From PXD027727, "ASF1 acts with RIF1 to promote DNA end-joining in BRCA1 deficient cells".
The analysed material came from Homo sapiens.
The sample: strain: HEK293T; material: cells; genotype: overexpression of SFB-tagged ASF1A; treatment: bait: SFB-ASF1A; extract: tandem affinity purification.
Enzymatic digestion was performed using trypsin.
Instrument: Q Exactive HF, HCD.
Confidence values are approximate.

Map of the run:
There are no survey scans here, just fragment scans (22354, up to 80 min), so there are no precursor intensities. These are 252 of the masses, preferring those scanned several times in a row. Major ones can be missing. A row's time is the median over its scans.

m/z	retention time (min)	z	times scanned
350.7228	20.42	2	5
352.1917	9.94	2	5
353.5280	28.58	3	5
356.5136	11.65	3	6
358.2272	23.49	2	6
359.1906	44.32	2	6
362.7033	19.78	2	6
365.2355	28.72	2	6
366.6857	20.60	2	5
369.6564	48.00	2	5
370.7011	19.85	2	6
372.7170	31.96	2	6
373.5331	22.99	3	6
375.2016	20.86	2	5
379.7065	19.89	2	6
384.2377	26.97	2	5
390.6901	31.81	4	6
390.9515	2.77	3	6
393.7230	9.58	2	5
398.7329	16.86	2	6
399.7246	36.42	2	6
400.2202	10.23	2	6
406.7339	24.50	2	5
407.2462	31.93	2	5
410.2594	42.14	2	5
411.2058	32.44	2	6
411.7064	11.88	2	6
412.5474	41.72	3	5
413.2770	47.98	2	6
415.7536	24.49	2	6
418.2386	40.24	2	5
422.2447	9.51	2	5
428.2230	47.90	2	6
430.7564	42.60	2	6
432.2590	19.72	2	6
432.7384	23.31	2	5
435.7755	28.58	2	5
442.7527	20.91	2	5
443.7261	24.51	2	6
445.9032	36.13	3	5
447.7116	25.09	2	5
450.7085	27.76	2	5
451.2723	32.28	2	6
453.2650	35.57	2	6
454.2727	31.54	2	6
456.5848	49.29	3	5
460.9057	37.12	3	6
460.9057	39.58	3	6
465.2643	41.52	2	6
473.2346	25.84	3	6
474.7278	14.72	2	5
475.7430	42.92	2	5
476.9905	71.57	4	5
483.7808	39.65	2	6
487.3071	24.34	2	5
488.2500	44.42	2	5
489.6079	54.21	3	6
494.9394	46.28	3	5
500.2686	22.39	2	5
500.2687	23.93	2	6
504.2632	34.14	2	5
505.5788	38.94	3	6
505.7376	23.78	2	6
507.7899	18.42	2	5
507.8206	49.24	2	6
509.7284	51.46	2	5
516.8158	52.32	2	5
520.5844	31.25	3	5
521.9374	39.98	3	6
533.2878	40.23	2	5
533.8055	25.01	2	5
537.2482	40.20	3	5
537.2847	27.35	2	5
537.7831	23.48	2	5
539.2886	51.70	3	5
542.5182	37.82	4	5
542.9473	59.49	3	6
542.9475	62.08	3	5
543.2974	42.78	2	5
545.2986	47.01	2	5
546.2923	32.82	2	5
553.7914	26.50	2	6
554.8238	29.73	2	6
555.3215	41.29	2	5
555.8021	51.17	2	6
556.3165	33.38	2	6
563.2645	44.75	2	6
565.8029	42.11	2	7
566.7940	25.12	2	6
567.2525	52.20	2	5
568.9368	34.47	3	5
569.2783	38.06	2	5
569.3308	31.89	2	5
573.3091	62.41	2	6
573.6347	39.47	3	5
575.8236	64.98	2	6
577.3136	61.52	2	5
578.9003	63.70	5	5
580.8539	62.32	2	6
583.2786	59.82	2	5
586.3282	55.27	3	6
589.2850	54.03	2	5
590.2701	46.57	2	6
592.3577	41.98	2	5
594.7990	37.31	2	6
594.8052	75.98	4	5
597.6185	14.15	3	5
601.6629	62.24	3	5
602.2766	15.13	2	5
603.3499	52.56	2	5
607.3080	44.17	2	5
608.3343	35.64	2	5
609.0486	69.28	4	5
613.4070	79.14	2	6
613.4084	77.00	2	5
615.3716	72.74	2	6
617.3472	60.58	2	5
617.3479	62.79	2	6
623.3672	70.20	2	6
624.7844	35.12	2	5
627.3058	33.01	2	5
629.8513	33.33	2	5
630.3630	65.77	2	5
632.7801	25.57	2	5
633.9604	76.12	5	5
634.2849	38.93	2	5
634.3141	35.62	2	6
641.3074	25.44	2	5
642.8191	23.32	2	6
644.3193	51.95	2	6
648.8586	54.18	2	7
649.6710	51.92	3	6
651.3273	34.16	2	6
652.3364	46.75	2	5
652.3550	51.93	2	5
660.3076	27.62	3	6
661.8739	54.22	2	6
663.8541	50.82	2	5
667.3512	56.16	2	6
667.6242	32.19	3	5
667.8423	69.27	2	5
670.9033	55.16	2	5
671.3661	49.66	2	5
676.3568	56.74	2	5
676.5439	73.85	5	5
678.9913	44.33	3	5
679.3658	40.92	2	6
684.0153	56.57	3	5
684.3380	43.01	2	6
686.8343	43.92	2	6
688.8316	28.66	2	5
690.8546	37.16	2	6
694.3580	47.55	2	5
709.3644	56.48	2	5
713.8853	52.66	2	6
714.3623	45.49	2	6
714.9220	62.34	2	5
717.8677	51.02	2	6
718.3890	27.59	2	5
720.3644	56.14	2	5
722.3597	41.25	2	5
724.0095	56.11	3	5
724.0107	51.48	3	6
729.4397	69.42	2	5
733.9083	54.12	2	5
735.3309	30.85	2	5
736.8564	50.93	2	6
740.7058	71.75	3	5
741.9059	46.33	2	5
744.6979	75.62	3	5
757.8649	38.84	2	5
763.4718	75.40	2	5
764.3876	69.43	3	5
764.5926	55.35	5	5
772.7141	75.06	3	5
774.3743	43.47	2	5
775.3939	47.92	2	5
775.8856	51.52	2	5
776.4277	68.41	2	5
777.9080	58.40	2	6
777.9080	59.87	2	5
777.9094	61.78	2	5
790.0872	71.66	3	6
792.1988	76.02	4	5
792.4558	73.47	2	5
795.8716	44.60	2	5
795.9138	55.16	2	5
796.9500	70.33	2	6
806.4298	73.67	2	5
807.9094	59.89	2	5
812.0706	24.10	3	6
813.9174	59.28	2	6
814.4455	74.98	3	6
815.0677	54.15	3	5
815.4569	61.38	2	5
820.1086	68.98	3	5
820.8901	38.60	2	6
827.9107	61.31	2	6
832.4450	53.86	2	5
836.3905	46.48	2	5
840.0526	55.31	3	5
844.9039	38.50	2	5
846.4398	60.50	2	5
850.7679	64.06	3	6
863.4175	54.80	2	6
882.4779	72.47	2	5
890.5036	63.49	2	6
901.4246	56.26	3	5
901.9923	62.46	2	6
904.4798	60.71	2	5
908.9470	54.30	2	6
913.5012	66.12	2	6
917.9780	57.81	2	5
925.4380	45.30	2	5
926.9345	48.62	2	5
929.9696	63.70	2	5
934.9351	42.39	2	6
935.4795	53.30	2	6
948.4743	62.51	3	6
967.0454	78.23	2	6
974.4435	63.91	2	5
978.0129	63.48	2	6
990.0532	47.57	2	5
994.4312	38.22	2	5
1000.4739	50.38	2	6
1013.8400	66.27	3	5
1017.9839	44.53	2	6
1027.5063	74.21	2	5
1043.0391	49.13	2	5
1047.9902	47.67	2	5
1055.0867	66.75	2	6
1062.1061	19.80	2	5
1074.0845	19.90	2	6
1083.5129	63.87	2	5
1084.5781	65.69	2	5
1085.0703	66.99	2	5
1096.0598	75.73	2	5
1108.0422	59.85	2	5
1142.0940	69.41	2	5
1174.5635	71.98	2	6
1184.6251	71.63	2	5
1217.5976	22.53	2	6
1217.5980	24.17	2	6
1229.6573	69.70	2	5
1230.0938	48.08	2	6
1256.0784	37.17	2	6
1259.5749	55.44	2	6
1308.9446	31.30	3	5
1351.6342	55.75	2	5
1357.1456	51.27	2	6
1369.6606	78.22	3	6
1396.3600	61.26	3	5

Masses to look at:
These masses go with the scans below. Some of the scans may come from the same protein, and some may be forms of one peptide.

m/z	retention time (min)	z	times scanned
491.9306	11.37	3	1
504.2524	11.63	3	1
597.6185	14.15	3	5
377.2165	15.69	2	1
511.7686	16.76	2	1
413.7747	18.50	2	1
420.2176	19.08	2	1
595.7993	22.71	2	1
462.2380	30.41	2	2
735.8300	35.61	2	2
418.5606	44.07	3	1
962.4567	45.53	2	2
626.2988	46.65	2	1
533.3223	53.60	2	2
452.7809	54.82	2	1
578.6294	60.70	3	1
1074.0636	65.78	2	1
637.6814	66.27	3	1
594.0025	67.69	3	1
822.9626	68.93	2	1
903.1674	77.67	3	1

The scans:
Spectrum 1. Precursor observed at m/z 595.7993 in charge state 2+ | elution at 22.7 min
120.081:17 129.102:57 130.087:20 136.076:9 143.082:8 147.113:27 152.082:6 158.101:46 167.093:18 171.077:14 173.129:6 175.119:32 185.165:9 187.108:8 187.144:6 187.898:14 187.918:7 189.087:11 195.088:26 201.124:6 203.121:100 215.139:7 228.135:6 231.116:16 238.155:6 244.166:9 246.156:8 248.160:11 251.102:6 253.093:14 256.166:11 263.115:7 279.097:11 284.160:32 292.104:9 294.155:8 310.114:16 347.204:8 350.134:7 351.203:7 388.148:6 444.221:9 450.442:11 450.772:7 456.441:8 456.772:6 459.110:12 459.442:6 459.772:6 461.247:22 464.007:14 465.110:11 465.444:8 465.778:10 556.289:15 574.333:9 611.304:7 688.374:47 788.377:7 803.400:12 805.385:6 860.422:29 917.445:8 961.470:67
Fragment ions: no ion series assigned
Suggested sequence: unidentified

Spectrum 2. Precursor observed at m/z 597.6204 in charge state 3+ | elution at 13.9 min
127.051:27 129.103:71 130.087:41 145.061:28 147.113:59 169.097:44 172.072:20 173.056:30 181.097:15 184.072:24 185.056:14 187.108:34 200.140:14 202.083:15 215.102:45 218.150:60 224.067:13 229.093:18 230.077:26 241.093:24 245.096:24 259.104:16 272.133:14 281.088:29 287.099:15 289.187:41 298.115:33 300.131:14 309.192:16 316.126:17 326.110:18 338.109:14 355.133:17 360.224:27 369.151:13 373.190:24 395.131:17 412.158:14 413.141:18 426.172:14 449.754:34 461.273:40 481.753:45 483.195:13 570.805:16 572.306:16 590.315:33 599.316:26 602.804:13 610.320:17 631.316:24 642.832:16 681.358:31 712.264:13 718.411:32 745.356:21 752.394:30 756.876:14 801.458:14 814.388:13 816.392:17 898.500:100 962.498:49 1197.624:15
Fragment ions:
ion	m/z
y1 +K	147.113
y2 +A	218.150
b2 +DR	272.133
b6	745.356
b6++	373.190
y1-H2O	129.103
y1-NH3	130.087
y2-H2O	200.140
b3-NH3	369.151
Suggested sequence: DRNLM[Oxidation]VYM[Dioxidation]YLPEAK
Confidence in the match: doubtful, 25%
Next best: another sequence or form [leaning, 75%]

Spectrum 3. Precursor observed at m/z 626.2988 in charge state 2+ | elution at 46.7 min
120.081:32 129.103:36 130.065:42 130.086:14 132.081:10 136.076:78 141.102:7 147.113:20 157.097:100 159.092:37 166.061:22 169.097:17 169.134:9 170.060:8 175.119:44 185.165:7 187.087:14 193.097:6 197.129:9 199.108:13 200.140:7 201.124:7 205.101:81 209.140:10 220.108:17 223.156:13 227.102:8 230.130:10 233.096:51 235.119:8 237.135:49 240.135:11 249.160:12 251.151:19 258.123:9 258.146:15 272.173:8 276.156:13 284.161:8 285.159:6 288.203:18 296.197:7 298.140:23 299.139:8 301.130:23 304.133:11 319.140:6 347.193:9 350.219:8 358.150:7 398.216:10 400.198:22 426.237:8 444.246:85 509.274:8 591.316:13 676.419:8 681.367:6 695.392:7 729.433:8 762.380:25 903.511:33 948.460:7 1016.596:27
Fragment ions:
ion	m/z
y1 +K	147.113
y2 +E	276.156
y3 +A	347.193
y4 +P	444.246
y5 +F	591.316
y7 +GN	762.380
y8 +W	948.460
b2 +TM	233.096
b3 +A	304.133
y1-H2O	129.103
y1-NH3	130.086
y2-H2O	258.146
y4-H2O	426.237
a2	205.101
PAE internal	298.140
GNF internal	319.140
WGN internal	358.150
imm F	120.081
imm W	159.092
Suggested sequence: TMAWGNFPAEK
Confidence in the match: confident, 99%

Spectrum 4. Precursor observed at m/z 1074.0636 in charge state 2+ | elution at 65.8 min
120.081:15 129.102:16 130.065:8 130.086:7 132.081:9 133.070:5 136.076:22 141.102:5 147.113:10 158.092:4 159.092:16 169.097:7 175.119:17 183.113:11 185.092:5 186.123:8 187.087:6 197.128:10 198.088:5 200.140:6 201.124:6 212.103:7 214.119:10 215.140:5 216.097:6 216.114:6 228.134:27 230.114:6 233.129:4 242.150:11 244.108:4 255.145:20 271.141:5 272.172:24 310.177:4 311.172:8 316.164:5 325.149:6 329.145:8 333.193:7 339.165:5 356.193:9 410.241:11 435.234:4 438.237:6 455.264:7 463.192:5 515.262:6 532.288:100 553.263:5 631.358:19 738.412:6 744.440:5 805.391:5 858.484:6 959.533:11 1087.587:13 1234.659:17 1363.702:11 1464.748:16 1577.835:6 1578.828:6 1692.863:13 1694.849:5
Fragment ions: no ion series assigned
Suggested sequence: unassigned

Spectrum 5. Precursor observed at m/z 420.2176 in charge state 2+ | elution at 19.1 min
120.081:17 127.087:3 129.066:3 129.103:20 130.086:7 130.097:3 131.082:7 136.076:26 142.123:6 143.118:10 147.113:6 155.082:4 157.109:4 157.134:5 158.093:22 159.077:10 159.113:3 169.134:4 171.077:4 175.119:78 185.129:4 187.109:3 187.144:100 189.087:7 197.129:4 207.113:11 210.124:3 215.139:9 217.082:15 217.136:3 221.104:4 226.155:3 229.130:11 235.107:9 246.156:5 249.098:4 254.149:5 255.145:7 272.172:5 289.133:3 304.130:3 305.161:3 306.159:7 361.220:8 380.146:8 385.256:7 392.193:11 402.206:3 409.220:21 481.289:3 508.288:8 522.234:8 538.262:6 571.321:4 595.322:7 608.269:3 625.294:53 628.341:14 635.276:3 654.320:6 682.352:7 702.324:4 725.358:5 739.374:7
Fragment ions:
ion	m/z
y1 +R	175.119
y2 +A	246.156
y3 +Y	409.220
y4 +E	538.262
y5 +S	625.294
b2 +TL	215.139
y1-H2O	157.109
y1-NH3	158.093
y2-NH3	229.130
y3-NH3	392.193
y5-NH3	608.269
b2-H2O	197.129
a2	187.144
SE-CO internal	189.087
YA-CO internal	207.113
SE internal	217.082
YA internal	235.107
SEY internal	380.146
imm Y	136.076
Suggested sequence: TLSEYAR
Confidence in the match: confident, 99%

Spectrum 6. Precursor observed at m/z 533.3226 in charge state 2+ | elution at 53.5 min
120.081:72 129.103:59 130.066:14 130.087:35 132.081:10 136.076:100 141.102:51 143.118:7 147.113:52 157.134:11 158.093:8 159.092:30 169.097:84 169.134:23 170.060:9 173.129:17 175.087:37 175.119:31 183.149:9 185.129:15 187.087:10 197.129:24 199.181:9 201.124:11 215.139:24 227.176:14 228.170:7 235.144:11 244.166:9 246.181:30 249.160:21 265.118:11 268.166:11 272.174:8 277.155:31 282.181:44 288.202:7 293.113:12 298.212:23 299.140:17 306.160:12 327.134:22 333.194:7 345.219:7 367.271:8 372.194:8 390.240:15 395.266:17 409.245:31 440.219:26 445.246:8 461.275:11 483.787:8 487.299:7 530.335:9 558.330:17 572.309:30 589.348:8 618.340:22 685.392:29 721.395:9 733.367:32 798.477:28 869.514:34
Fragment ions:
ion	m/z
y1 +K	147.113
y2 +V	246.181
y3 +Y	409.245
y4 +Y	572.309
y5 +L	685.392
y6 +I	798.477
y7 +A	869.514
y8++ +P	483.787
b2 +VP	197.129
b3 +A	268.166
y1-H2O	129.103
y1-NH3	130.087
y2-H2O	228.170
a2	169.134
PAI internal	282.181
AIL internal	298.212
ILY internal	390.240
PAIL internal	395.266
LYY internal	440.219
AILY internal	461.275
PAILY internal	558.330
PAILYY internal	721.395
imm Y	136.076
Suggested sequence: VPAILYYVK
Confidence in the match: confident, 99%

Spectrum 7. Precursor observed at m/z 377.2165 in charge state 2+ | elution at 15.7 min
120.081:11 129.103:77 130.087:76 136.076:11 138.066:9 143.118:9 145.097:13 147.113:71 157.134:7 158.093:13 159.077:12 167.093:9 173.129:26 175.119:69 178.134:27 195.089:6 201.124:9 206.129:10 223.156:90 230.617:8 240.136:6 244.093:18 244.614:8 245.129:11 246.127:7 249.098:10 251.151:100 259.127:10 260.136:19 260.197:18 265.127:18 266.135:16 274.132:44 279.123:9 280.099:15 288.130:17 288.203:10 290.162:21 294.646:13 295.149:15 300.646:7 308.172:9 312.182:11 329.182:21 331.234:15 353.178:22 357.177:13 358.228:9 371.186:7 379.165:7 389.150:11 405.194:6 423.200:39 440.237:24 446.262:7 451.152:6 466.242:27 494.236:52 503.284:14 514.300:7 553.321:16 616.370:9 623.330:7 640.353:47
Fragment ions:
ion	m/z
y1 +K	147.113
y2 +L	260.197
y4 +GE	446.262
b3 +IGH	308.172
b5 +GE	494.236
y1-H2O	129.103
y1-NH3	130.087
b3-H2O	290.162
a2	143.118
a5	466.242
Suggested sequence: IGHGELK
Confidence in the match: tentative, 50%
Next best: LGHGELK [tentative, 50%]
Leucine and isoleucine cannot be told apart here.

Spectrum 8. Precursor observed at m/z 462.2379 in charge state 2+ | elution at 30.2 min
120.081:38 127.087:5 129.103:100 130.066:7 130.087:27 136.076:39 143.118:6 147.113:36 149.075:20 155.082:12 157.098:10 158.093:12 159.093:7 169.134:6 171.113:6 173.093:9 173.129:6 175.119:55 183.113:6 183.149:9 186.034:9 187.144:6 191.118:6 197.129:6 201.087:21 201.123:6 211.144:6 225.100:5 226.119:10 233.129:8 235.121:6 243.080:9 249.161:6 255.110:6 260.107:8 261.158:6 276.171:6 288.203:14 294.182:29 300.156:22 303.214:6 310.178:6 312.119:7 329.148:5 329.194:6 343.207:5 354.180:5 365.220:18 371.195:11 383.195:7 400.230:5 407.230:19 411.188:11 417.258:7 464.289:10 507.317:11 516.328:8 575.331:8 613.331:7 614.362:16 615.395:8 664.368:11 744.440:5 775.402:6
Fragment ions:
ion	m/z
y1 +K	147.113
y2 +F	294.182
y3 +A	365.220
y4 +V	464.289
y6 +AE	664.368
b2 +MQ	260.107
y1-H2O	129.103
y1-NH3	130.087
y2-H2O	276.171
y7-NH3	775.402
b2-NH3	243.080
AEV internal	300.156
QAE internal	329.148
AEVA internal	371.195
imm F	120.081
Suggested sequence: MQAEVAFK
Confidence in the match: confident, 99%

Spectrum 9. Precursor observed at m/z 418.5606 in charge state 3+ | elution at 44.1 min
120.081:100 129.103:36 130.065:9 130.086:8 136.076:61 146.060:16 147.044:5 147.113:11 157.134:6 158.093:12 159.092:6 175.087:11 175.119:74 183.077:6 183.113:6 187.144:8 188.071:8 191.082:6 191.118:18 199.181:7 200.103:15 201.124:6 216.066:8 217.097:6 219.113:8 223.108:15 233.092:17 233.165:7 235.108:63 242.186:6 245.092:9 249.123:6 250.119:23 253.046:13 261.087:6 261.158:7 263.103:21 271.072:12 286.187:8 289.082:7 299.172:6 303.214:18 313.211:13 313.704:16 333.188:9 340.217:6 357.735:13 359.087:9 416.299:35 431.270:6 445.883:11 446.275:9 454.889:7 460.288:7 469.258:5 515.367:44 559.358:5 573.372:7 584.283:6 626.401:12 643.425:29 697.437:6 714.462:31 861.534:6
Fragment ions:
ion	m/z
y1 +R	175.119
y2 +K	303.214
y3 +L	416.299
y4 +V	515.367
y5 +Q	643.425
y6 +A	714.462
y6++	357.735
y7 +F	861.534
y7++	431.270
y1-NH3	158.093
y2-NH3	286.187
y5-NH3	626.401
y5-NH3++	313.704
y6-NH3	697.437
b2-NH3	261.087
a2	250.119
FA-CO internal	191.118
AQ internal	200.103
FA internal	219.113
DF-CO internal	235.108
LK internal	242.186
DF internal	263.103
AQV internal	299.172
imm F	120.081
imm Y	136.076
Suggested sequence: NYDFAQVLKR
Confidence in the match: confident, 99%

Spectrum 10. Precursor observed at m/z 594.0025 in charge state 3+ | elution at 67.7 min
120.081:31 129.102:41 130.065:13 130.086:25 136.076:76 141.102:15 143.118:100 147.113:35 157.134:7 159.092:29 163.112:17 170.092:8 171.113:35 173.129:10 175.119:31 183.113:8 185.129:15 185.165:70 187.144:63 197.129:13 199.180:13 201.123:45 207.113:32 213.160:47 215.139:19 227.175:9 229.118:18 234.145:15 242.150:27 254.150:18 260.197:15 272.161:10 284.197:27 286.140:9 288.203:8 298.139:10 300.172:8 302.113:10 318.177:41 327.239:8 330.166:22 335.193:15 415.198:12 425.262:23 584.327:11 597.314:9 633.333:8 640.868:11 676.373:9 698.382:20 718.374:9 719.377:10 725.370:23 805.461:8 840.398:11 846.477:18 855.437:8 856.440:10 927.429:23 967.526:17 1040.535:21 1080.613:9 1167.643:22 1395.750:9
Fragment ions:
ion	m/z
y1 +K	147.113
y2 +L	260.197
y6	676.373
y8 +GL	846.477
b2 +VL	213.160
y1-H2O	129.102
y1-NH3	130.086
a2	185.165
DIG internal	286.140
LWD internal	415.198
imm W	159.092
Suggested sequence: VLLWDIGHGLMVGELK
Confidence in the match: fairly confident, 90%

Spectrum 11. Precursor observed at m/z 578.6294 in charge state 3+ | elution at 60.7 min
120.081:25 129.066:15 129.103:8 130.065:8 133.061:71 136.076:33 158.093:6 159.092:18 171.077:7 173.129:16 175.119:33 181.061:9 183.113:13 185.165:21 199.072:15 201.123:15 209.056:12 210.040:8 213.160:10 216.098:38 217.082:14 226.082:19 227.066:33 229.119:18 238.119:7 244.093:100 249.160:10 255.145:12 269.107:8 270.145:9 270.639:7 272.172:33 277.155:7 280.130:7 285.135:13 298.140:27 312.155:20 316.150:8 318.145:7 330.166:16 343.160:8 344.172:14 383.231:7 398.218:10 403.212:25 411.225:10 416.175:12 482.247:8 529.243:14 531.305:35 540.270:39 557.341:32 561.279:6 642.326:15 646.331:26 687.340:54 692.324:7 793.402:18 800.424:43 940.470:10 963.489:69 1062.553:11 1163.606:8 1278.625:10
Fragment ions:
ion	m/z
y1 +R	175.119
y2 +P	272.172
y3 +M	403.212
y4 +H	540.270
y4++	270.639
y5 +F	687.340
y5++	344.172
y6 +L	800.424
y7 +Y	963.489
y7++	482.247
y8 +V	1062.553
y9 +T	1163.606
y10 +D	1278.625
b2 +DQ	244.093
b3 +V	343.160
y1-NH3	158.093
y2-NH3	255.145
b2-H2O	226.082
b2-NH3	227.066
a2	216.098
TV-CO internal	173.129
TV-H2O internal	183.113
VL-CO internal	185.165
DT-H2O internal	199.072
TV internal	201.123
VL internal	213.160
DT internal	217.082
LD internal	229.119
YL-CO internal	249.160
HM internal	269.107
YL internal	277.155
FH internal	285.135
DTV-H2O internal	298.140
LDT-H2O internal	312.155
DTV internal	316.150
LDT internal	330.166
LFH internal	398.218
FHM internal	416.175
YLFH internal	561.279
imm F	120.081
imm Y	136.076
Suggested sequence: DQVLDTVYLFHMPR
Confidence in the match: confident, 99%

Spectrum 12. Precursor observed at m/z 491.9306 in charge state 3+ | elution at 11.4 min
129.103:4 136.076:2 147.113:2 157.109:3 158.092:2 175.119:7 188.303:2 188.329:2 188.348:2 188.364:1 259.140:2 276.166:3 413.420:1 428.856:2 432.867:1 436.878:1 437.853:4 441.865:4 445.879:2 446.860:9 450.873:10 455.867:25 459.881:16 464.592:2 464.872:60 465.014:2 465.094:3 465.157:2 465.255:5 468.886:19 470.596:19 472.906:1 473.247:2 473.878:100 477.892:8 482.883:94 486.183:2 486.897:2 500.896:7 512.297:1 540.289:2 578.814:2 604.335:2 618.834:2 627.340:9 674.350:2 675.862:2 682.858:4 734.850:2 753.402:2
Fragment ions: no ion series assigned
Suggested sequence: unassigned

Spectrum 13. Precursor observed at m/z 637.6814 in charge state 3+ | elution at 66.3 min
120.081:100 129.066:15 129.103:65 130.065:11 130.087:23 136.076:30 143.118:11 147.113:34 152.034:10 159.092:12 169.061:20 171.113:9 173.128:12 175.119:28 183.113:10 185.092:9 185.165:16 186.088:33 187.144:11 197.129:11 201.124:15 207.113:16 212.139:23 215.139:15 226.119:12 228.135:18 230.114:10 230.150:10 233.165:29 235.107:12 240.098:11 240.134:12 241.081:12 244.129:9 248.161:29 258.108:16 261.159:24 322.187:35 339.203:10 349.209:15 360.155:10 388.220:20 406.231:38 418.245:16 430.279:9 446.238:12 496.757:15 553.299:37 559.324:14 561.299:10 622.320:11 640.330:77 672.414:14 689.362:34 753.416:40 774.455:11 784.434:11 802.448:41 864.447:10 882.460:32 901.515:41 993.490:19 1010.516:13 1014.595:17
Fragment ions: no ion series assigned
Suggested sequence: no confident match

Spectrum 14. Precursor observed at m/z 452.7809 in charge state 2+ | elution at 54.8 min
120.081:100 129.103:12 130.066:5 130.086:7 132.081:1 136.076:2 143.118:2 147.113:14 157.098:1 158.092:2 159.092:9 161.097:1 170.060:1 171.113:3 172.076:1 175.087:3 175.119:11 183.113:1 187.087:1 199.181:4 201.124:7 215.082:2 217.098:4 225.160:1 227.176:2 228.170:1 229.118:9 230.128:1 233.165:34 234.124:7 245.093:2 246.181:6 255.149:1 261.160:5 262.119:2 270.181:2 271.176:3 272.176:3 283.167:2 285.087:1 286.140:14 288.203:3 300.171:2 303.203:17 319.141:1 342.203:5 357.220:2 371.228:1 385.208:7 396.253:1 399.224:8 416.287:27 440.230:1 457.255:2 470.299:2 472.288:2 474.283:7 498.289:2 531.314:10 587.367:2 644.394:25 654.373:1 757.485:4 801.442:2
Fragment ions:
ion	m/z
y1 +K	147.113
y2 +V	246.181
y3 +G	303.203
y4 +I	416.287
y5 +D	531.314
y6 +I	644.394
y7 +L	757.485
b2 +FL	261.160
y1-H2O	129.103
y1-NH3	130.086
y2-H2O	228.170
a2	233.165
IG-CO internal	143.118
GV internal	157.098
IG internal	171.113
LI-CO internal	199.181
ID-CO internal	201.124
LI internal	227.176
ID internal	229.118
IGV internal	270.181
DIG internal	286.140
LID internal	342.203
DIGV internal	385.208
IDIG internal	399.224
imm F	120.081
Suggested sequence: FLIDIGVK
Confidence in the match: confident, 99%

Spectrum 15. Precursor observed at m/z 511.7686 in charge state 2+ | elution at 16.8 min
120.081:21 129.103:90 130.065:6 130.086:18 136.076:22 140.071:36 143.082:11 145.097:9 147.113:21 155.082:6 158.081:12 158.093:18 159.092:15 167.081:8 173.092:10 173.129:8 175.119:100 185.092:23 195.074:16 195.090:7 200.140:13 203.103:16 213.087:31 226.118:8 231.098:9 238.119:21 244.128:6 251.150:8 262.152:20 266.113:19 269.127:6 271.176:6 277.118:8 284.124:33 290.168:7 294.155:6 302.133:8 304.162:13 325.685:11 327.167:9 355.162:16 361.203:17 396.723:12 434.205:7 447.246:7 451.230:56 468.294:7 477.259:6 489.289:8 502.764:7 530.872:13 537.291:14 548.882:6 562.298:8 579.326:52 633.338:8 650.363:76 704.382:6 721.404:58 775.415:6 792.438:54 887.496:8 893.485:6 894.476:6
Fragment ions:
ion	m/z
y1 +R	175.119
y2 +E	304.162
y3 +F	451.230
y4 +K	579.326
y4++	290.168
y5 +A	650.363
y5++	325.685
y6 +A	721.404
y6++	361.203
y7 +A	792.438
y7++	396.723
y8 +T	893.485
y8++	447.246
b2 +ET	231.098
b3 +A	302.133
y1-NH3	158.093
y3-NH3	434.205
y4-NH3	562.298
y5-NH3	633.338
y7-NH3	775.415
b2-H2O	213.087
b3-H2O	284.124
b4-H2O	355.162
a2	203.103
parent-H2O++	502.764
AA internal	143.082
TA-CO internal	145.097
TA-H2O internal	155.082
TA internal	173.092
AK internal	200.140
TAA-H2O internal	226.118
TAA internal	244.128
AAK internal	271.176
FE internal	277.118
imm F	120.081
Suggested sequence: ETAAAKFER
Confidence in the match: confident, 99%

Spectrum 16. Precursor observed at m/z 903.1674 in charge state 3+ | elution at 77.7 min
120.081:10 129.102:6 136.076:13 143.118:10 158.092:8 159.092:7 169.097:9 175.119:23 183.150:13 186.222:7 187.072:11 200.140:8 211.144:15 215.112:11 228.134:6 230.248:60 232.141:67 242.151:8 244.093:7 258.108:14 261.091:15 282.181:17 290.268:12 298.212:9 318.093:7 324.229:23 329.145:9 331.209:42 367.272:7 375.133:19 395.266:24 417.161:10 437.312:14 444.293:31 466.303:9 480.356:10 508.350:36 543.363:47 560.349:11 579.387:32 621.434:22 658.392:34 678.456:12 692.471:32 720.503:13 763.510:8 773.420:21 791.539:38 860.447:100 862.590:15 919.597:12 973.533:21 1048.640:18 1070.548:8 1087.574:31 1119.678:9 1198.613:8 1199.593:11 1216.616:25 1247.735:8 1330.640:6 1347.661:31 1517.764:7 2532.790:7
Fragment ions:
ion	m/z
y1 +R	175.119
y2 +G	232.141
y3 +V	331.209
y4 +I	444.293
y5 +V	543.363
y6 +D	658.392
y7 +D	773.420
y8 +S	860.447
y9 +I	973.533
y10 +N	1087.574
y11 +E	1216.616
y12 +M	1347.661
y14 +GI	1517.764
b2 +AP	169.097
b3 +I	282.181
b4 +L	395.266
b5 +L	508.350
b6 +A	579.387
b7 +L	692.471
b8 +V	791.539
b10 +AG	919.597
b11 +E	1048.640
b12 +A	1119.678
b14 +AG	1247.735
y1-NH3	158.092
y2-NH3	215.112
y10-NH3	1070.548
y11-H2O	1198.613
y11-NH3	1199.593
y12-NH3	1330.640
a4	367.272
a5	480.356
PI-CO internal	183.150
GE internal	187.072
NI-CO internal	200.140
PI internal	211.144
NI internal	228.134
AGI internal	242.151
EN internal	244.093
AGE internal	258.108
ME internal	261.091
LLA internal	298.212
SDD internal	318.093
PIL internal	324.229
AGEA internal	329.145
MEN internal	375.133
SDDV internal	417.161
PILL internal	437.312
PILLAL internal	621.434
Suggested sequence: APILLALVAGEAAGIMENISDDVIVGR
Confidence in the match: confident, 99%

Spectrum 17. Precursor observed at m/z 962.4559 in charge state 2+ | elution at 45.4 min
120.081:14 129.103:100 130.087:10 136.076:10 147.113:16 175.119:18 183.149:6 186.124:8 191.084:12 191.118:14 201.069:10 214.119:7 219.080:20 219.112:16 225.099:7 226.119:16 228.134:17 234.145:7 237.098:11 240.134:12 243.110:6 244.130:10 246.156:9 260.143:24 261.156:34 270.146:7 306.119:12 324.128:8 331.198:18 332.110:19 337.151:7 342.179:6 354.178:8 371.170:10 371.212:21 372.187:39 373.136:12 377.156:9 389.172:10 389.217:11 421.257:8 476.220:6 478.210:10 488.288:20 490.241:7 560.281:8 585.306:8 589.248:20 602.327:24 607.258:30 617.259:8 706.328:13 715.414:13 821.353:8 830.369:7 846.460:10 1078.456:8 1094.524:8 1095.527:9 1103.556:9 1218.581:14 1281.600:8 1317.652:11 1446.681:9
Fragment ions:
ion	m/z
y1 +K	147.113
y2 +N	261.156
y3 +Q	389.217
y4 +V	488.288
y5 +N	602.327
y6 +L	715.414
y7 +M	846.460
y9 +EQ	1103.556
y10 +D	1218.581
y11 +V	1317.652
y12 +E	1446.681
b2 +MS	219.080
b4 +MK	478.210
b5 +E	607.258
b6 +V	706.328
b7 +D	821.353
b9 +EQ	1078.456
y1-H2O	129.103
y1-NH3	130.087
y2-NH3	244.130
y3-NH3	372.187
y5-NH3	585.306
b2-H2O	201.069
b3-H2O	332.110
b5-H2O	589.248
a2	191.084
NV-CO internal	186.124
NV internal	214.119
LN internal	228.134
QN internal	243.110
MK internal	260.143
NVQ internal	342.179
DEQ internal	373.136
SMKE internal	476.220
Suggested sequence: MSMKEVDEQMLNVQNK
Confidence in the match: confident, 99%

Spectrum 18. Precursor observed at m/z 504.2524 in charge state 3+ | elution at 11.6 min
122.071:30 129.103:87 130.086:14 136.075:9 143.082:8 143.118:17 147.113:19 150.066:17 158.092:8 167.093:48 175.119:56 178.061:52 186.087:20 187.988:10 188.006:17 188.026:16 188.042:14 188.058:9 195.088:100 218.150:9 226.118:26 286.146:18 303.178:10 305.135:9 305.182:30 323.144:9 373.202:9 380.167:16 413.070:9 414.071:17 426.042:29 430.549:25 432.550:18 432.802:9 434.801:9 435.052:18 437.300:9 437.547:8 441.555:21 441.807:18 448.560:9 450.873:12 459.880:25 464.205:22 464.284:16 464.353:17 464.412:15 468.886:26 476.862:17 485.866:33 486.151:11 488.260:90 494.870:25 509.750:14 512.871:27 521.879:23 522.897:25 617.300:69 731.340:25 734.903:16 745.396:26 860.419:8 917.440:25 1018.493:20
Fragment ions:
ion	m/z
y1 +R	175.119
y2 +Q	303.178
y4 +GQ	488.260
y5 +E	617.300
y6 +K	745.396
y6++	373.202
y7 +D	860.419
y8 +G	917.440
y9 +T	1018.493
y9++	509.750
b2 +GH	195.088
b3 +Q	323.144
b4 +G	380.167
y1-NH3	158.092
b3-H2O	305.135
a2	167.093
Suggested sequence: GHQGITGDKEGQQR
Confidence in the match: confident, 99%

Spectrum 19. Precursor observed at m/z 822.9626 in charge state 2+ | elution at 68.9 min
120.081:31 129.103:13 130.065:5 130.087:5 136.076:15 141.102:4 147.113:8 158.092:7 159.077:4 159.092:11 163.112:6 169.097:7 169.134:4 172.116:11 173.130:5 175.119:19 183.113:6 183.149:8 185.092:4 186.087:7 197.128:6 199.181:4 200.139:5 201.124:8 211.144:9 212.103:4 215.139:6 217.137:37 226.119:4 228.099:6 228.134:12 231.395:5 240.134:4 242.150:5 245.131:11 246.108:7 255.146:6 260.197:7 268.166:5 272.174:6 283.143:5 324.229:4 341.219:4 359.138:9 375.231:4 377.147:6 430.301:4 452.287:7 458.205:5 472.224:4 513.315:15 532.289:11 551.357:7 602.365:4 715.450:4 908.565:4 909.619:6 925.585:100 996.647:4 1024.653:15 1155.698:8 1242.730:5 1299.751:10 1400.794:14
Fragment ions:
ion	m/z
y1 +R	175.119
y3 +IS	375.231
y5 +QV	602.365
y6 +L	715.450
y8 +PL	925.585
y9 +V	1024.653
y10 +M	1155.698
y11 +S	1242.730
y12 +G	1299.751
y13 +T	1400.794
b2 +MI	245.131
y1-NH3	158.092
y8-NH3	908.565
b5-H2O	472.224
a2	217.137
TG internal	159.077
VP-CO internal	169.134
IS-CO internal	173.130
IS-H2O internal	183.113
PL-CO internal	183.149
VP internal	197.128
QV-CO internal	200.139
IS internal	201.124
PL internal	211.144
IT internal	215.139
TGS-H2O internal	228.099
QV internal	228.134
LQ internal	242.150
TGS internal	246.108
PLL internal	324.229
LQV internal	341.219
TGSM internal	377.147
PLLQ internal	452.287
PLLQV internal	551.357
Suggested sequence: MITGSMVPLLQVISR
Confidence in the match: confident, 99%

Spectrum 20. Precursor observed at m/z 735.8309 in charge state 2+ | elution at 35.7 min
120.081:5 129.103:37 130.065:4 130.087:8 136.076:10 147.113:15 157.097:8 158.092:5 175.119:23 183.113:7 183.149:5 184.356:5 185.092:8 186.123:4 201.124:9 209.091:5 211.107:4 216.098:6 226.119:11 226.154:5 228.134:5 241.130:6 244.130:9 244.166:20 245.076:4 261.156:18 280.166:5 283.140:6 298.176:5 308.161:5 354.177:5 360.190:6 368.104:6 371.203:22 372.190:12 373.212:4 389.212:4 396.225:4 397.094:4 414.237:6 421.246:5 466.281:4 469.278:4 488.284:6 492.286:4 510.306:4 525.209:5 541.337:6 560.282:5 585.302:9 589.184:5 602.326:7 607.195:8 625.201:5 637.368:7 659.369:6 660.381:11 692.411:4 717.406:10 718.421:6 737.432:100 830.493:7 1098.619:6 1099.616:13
Against scan 17, the neutral mass is about 453.25 Da lighter. The peaks in common include that scan's y1, y2, y3, y4 and y5. Moved by the same mass: scan 17's b7 to 368.104 (b3 here), b9 to 625.201 (b5 here).
Fragment ions:
ion	m/z
y1 +K	147.113
y2 +N	261.156
y3 +Q	389.212
y4 +V	488.284
y5 +N	602.326
b3 +E[Cation:Al]VD	368.104
b5 +EQ	625.201
y1-H2O	129.103
y1-NH3	130.087
y2-NH3	244.130
y3-H2O	371.203
y3-NH3	372.190
y5-NH3	585.302
b5-H2O	607.195
Suggested sequence: EVDEQMLNVQNK with an aluminium ion in place of three protons (+23.958 Da); the site is not settled
Confidence in the match: fairly confident, 90%

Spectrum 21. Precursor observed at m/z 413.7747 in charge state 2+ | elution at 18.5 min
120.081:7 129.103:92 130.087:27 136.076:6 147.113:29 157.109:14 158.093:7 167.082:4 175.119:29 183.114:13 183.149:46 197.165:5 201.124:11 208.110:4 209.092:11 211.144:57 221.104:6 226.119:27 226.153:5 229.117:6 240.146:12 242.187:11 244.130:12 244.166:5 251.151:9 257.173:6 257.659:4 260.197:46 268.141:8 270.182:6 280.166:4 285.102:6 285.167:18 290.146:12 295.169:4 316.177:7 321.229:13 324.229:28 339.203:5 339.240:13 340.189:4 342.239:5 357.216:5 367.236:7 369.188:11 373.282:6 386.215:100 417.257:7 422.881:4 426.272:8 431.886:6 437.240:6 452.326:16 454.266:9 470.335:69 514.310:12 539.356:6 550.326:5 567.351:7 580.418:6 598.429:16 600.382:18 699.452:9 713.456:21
Fragment ions:
ion	m/z
y1 +K	147.113
y2 +L	260.197
y3 +I	373.282
y4 +P	470.335
y5 +K	598.429
y6 +D	713.456
b2 +ID	229.117
b3 +K	357.216
b4 +P	454.266
b5 +I	567.351
y1-H2O	129.103
y1-NH3	130.087
y2-H2O	242.187
y4-H2O	452.326
b3-H2O	339.203
b3-NH3	340.189
b4-NH3	437.240
b5-NH3	550.326
a2	201.124
a4	426.272
a5	539.356
PIL internal	324.229
KPI internal	339.240
Suggested sequence: IDKPILK
Confidence in the match: leaning, 80%
Next best: DIKPIIK [doubtful, 10%]
Another sequence also explains some of the peaks.

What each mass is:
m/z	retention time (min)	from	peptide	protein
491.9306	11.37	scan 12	unassigned	-
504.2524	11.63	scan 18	GHQGITGDKEGQQR	SMG7
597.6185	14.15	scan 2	DRNLM[Oxidation]VYM[Dioxidation]YLPEAK (only a guess)	CPSF1, if the peptide is right
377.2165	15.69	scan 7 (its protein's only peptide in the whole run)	IGHGELK (I or L uncertain)	MED13 (or a close relative) (rests on one peptide)
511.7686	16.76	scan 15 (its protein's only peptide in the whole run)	ETAAAKFER	RNASE1 of Bos taurus, a contaminant (rests on one peptide)
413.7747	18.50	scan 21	IDKPILK (uncertain)	-
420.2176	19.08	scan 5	TLSEYAR	RERE (or a close relative)
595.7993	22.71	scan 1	unassigned	-
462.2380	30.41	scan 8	MQAEVAFK	PAN2
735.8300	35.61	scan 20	EVDEQMLNVQNK, carrying an aluminium ion in place of three protons (+23.958 Da) at an undetermined site	TUBB (or a close relative)
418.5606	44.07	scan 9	NYDFAQVLKR	PAN2
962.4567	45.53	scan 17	MSMKEVDEQMLNVQNK	TUBB (or a close relative)
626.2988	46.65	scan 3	TMAWGNFPAEK	CRTC2
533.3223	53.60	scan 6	VPAILYYVK	PAN2
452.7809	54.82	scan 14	FLIDIGVK	PAN2
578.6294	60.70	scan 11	DQVLDTVYLFHMPR	PAN2
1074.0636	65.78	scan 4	unassigned	-
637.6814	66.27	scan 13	unassigned	-
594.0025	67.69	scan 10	VLLWDIGHGLMVGELK	TAF5
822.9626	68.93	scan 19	MITGSMVPLLQVISR	UBE3C
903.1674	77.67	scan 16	APILLALVAGEAAGIMENISDDVIVGR	KDM1A

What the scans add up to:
- Scans 6, 8, 9, 11 and 14: 5 peptides of PAN2-PAN3 deadenylation complex catalytic subunit PAN2 (PAN2, Q504Q3). These scans cover residues 698-707, 758-765, 915-923, 1071-1078 and 1098-1111 of its 1202 residues.
- Scans 17 and 20: 2 peptides of Tubulin beta chain (TUBB, P07437). These scans cover residues 321-336 of its 444 residues. Each could also come from a close relative.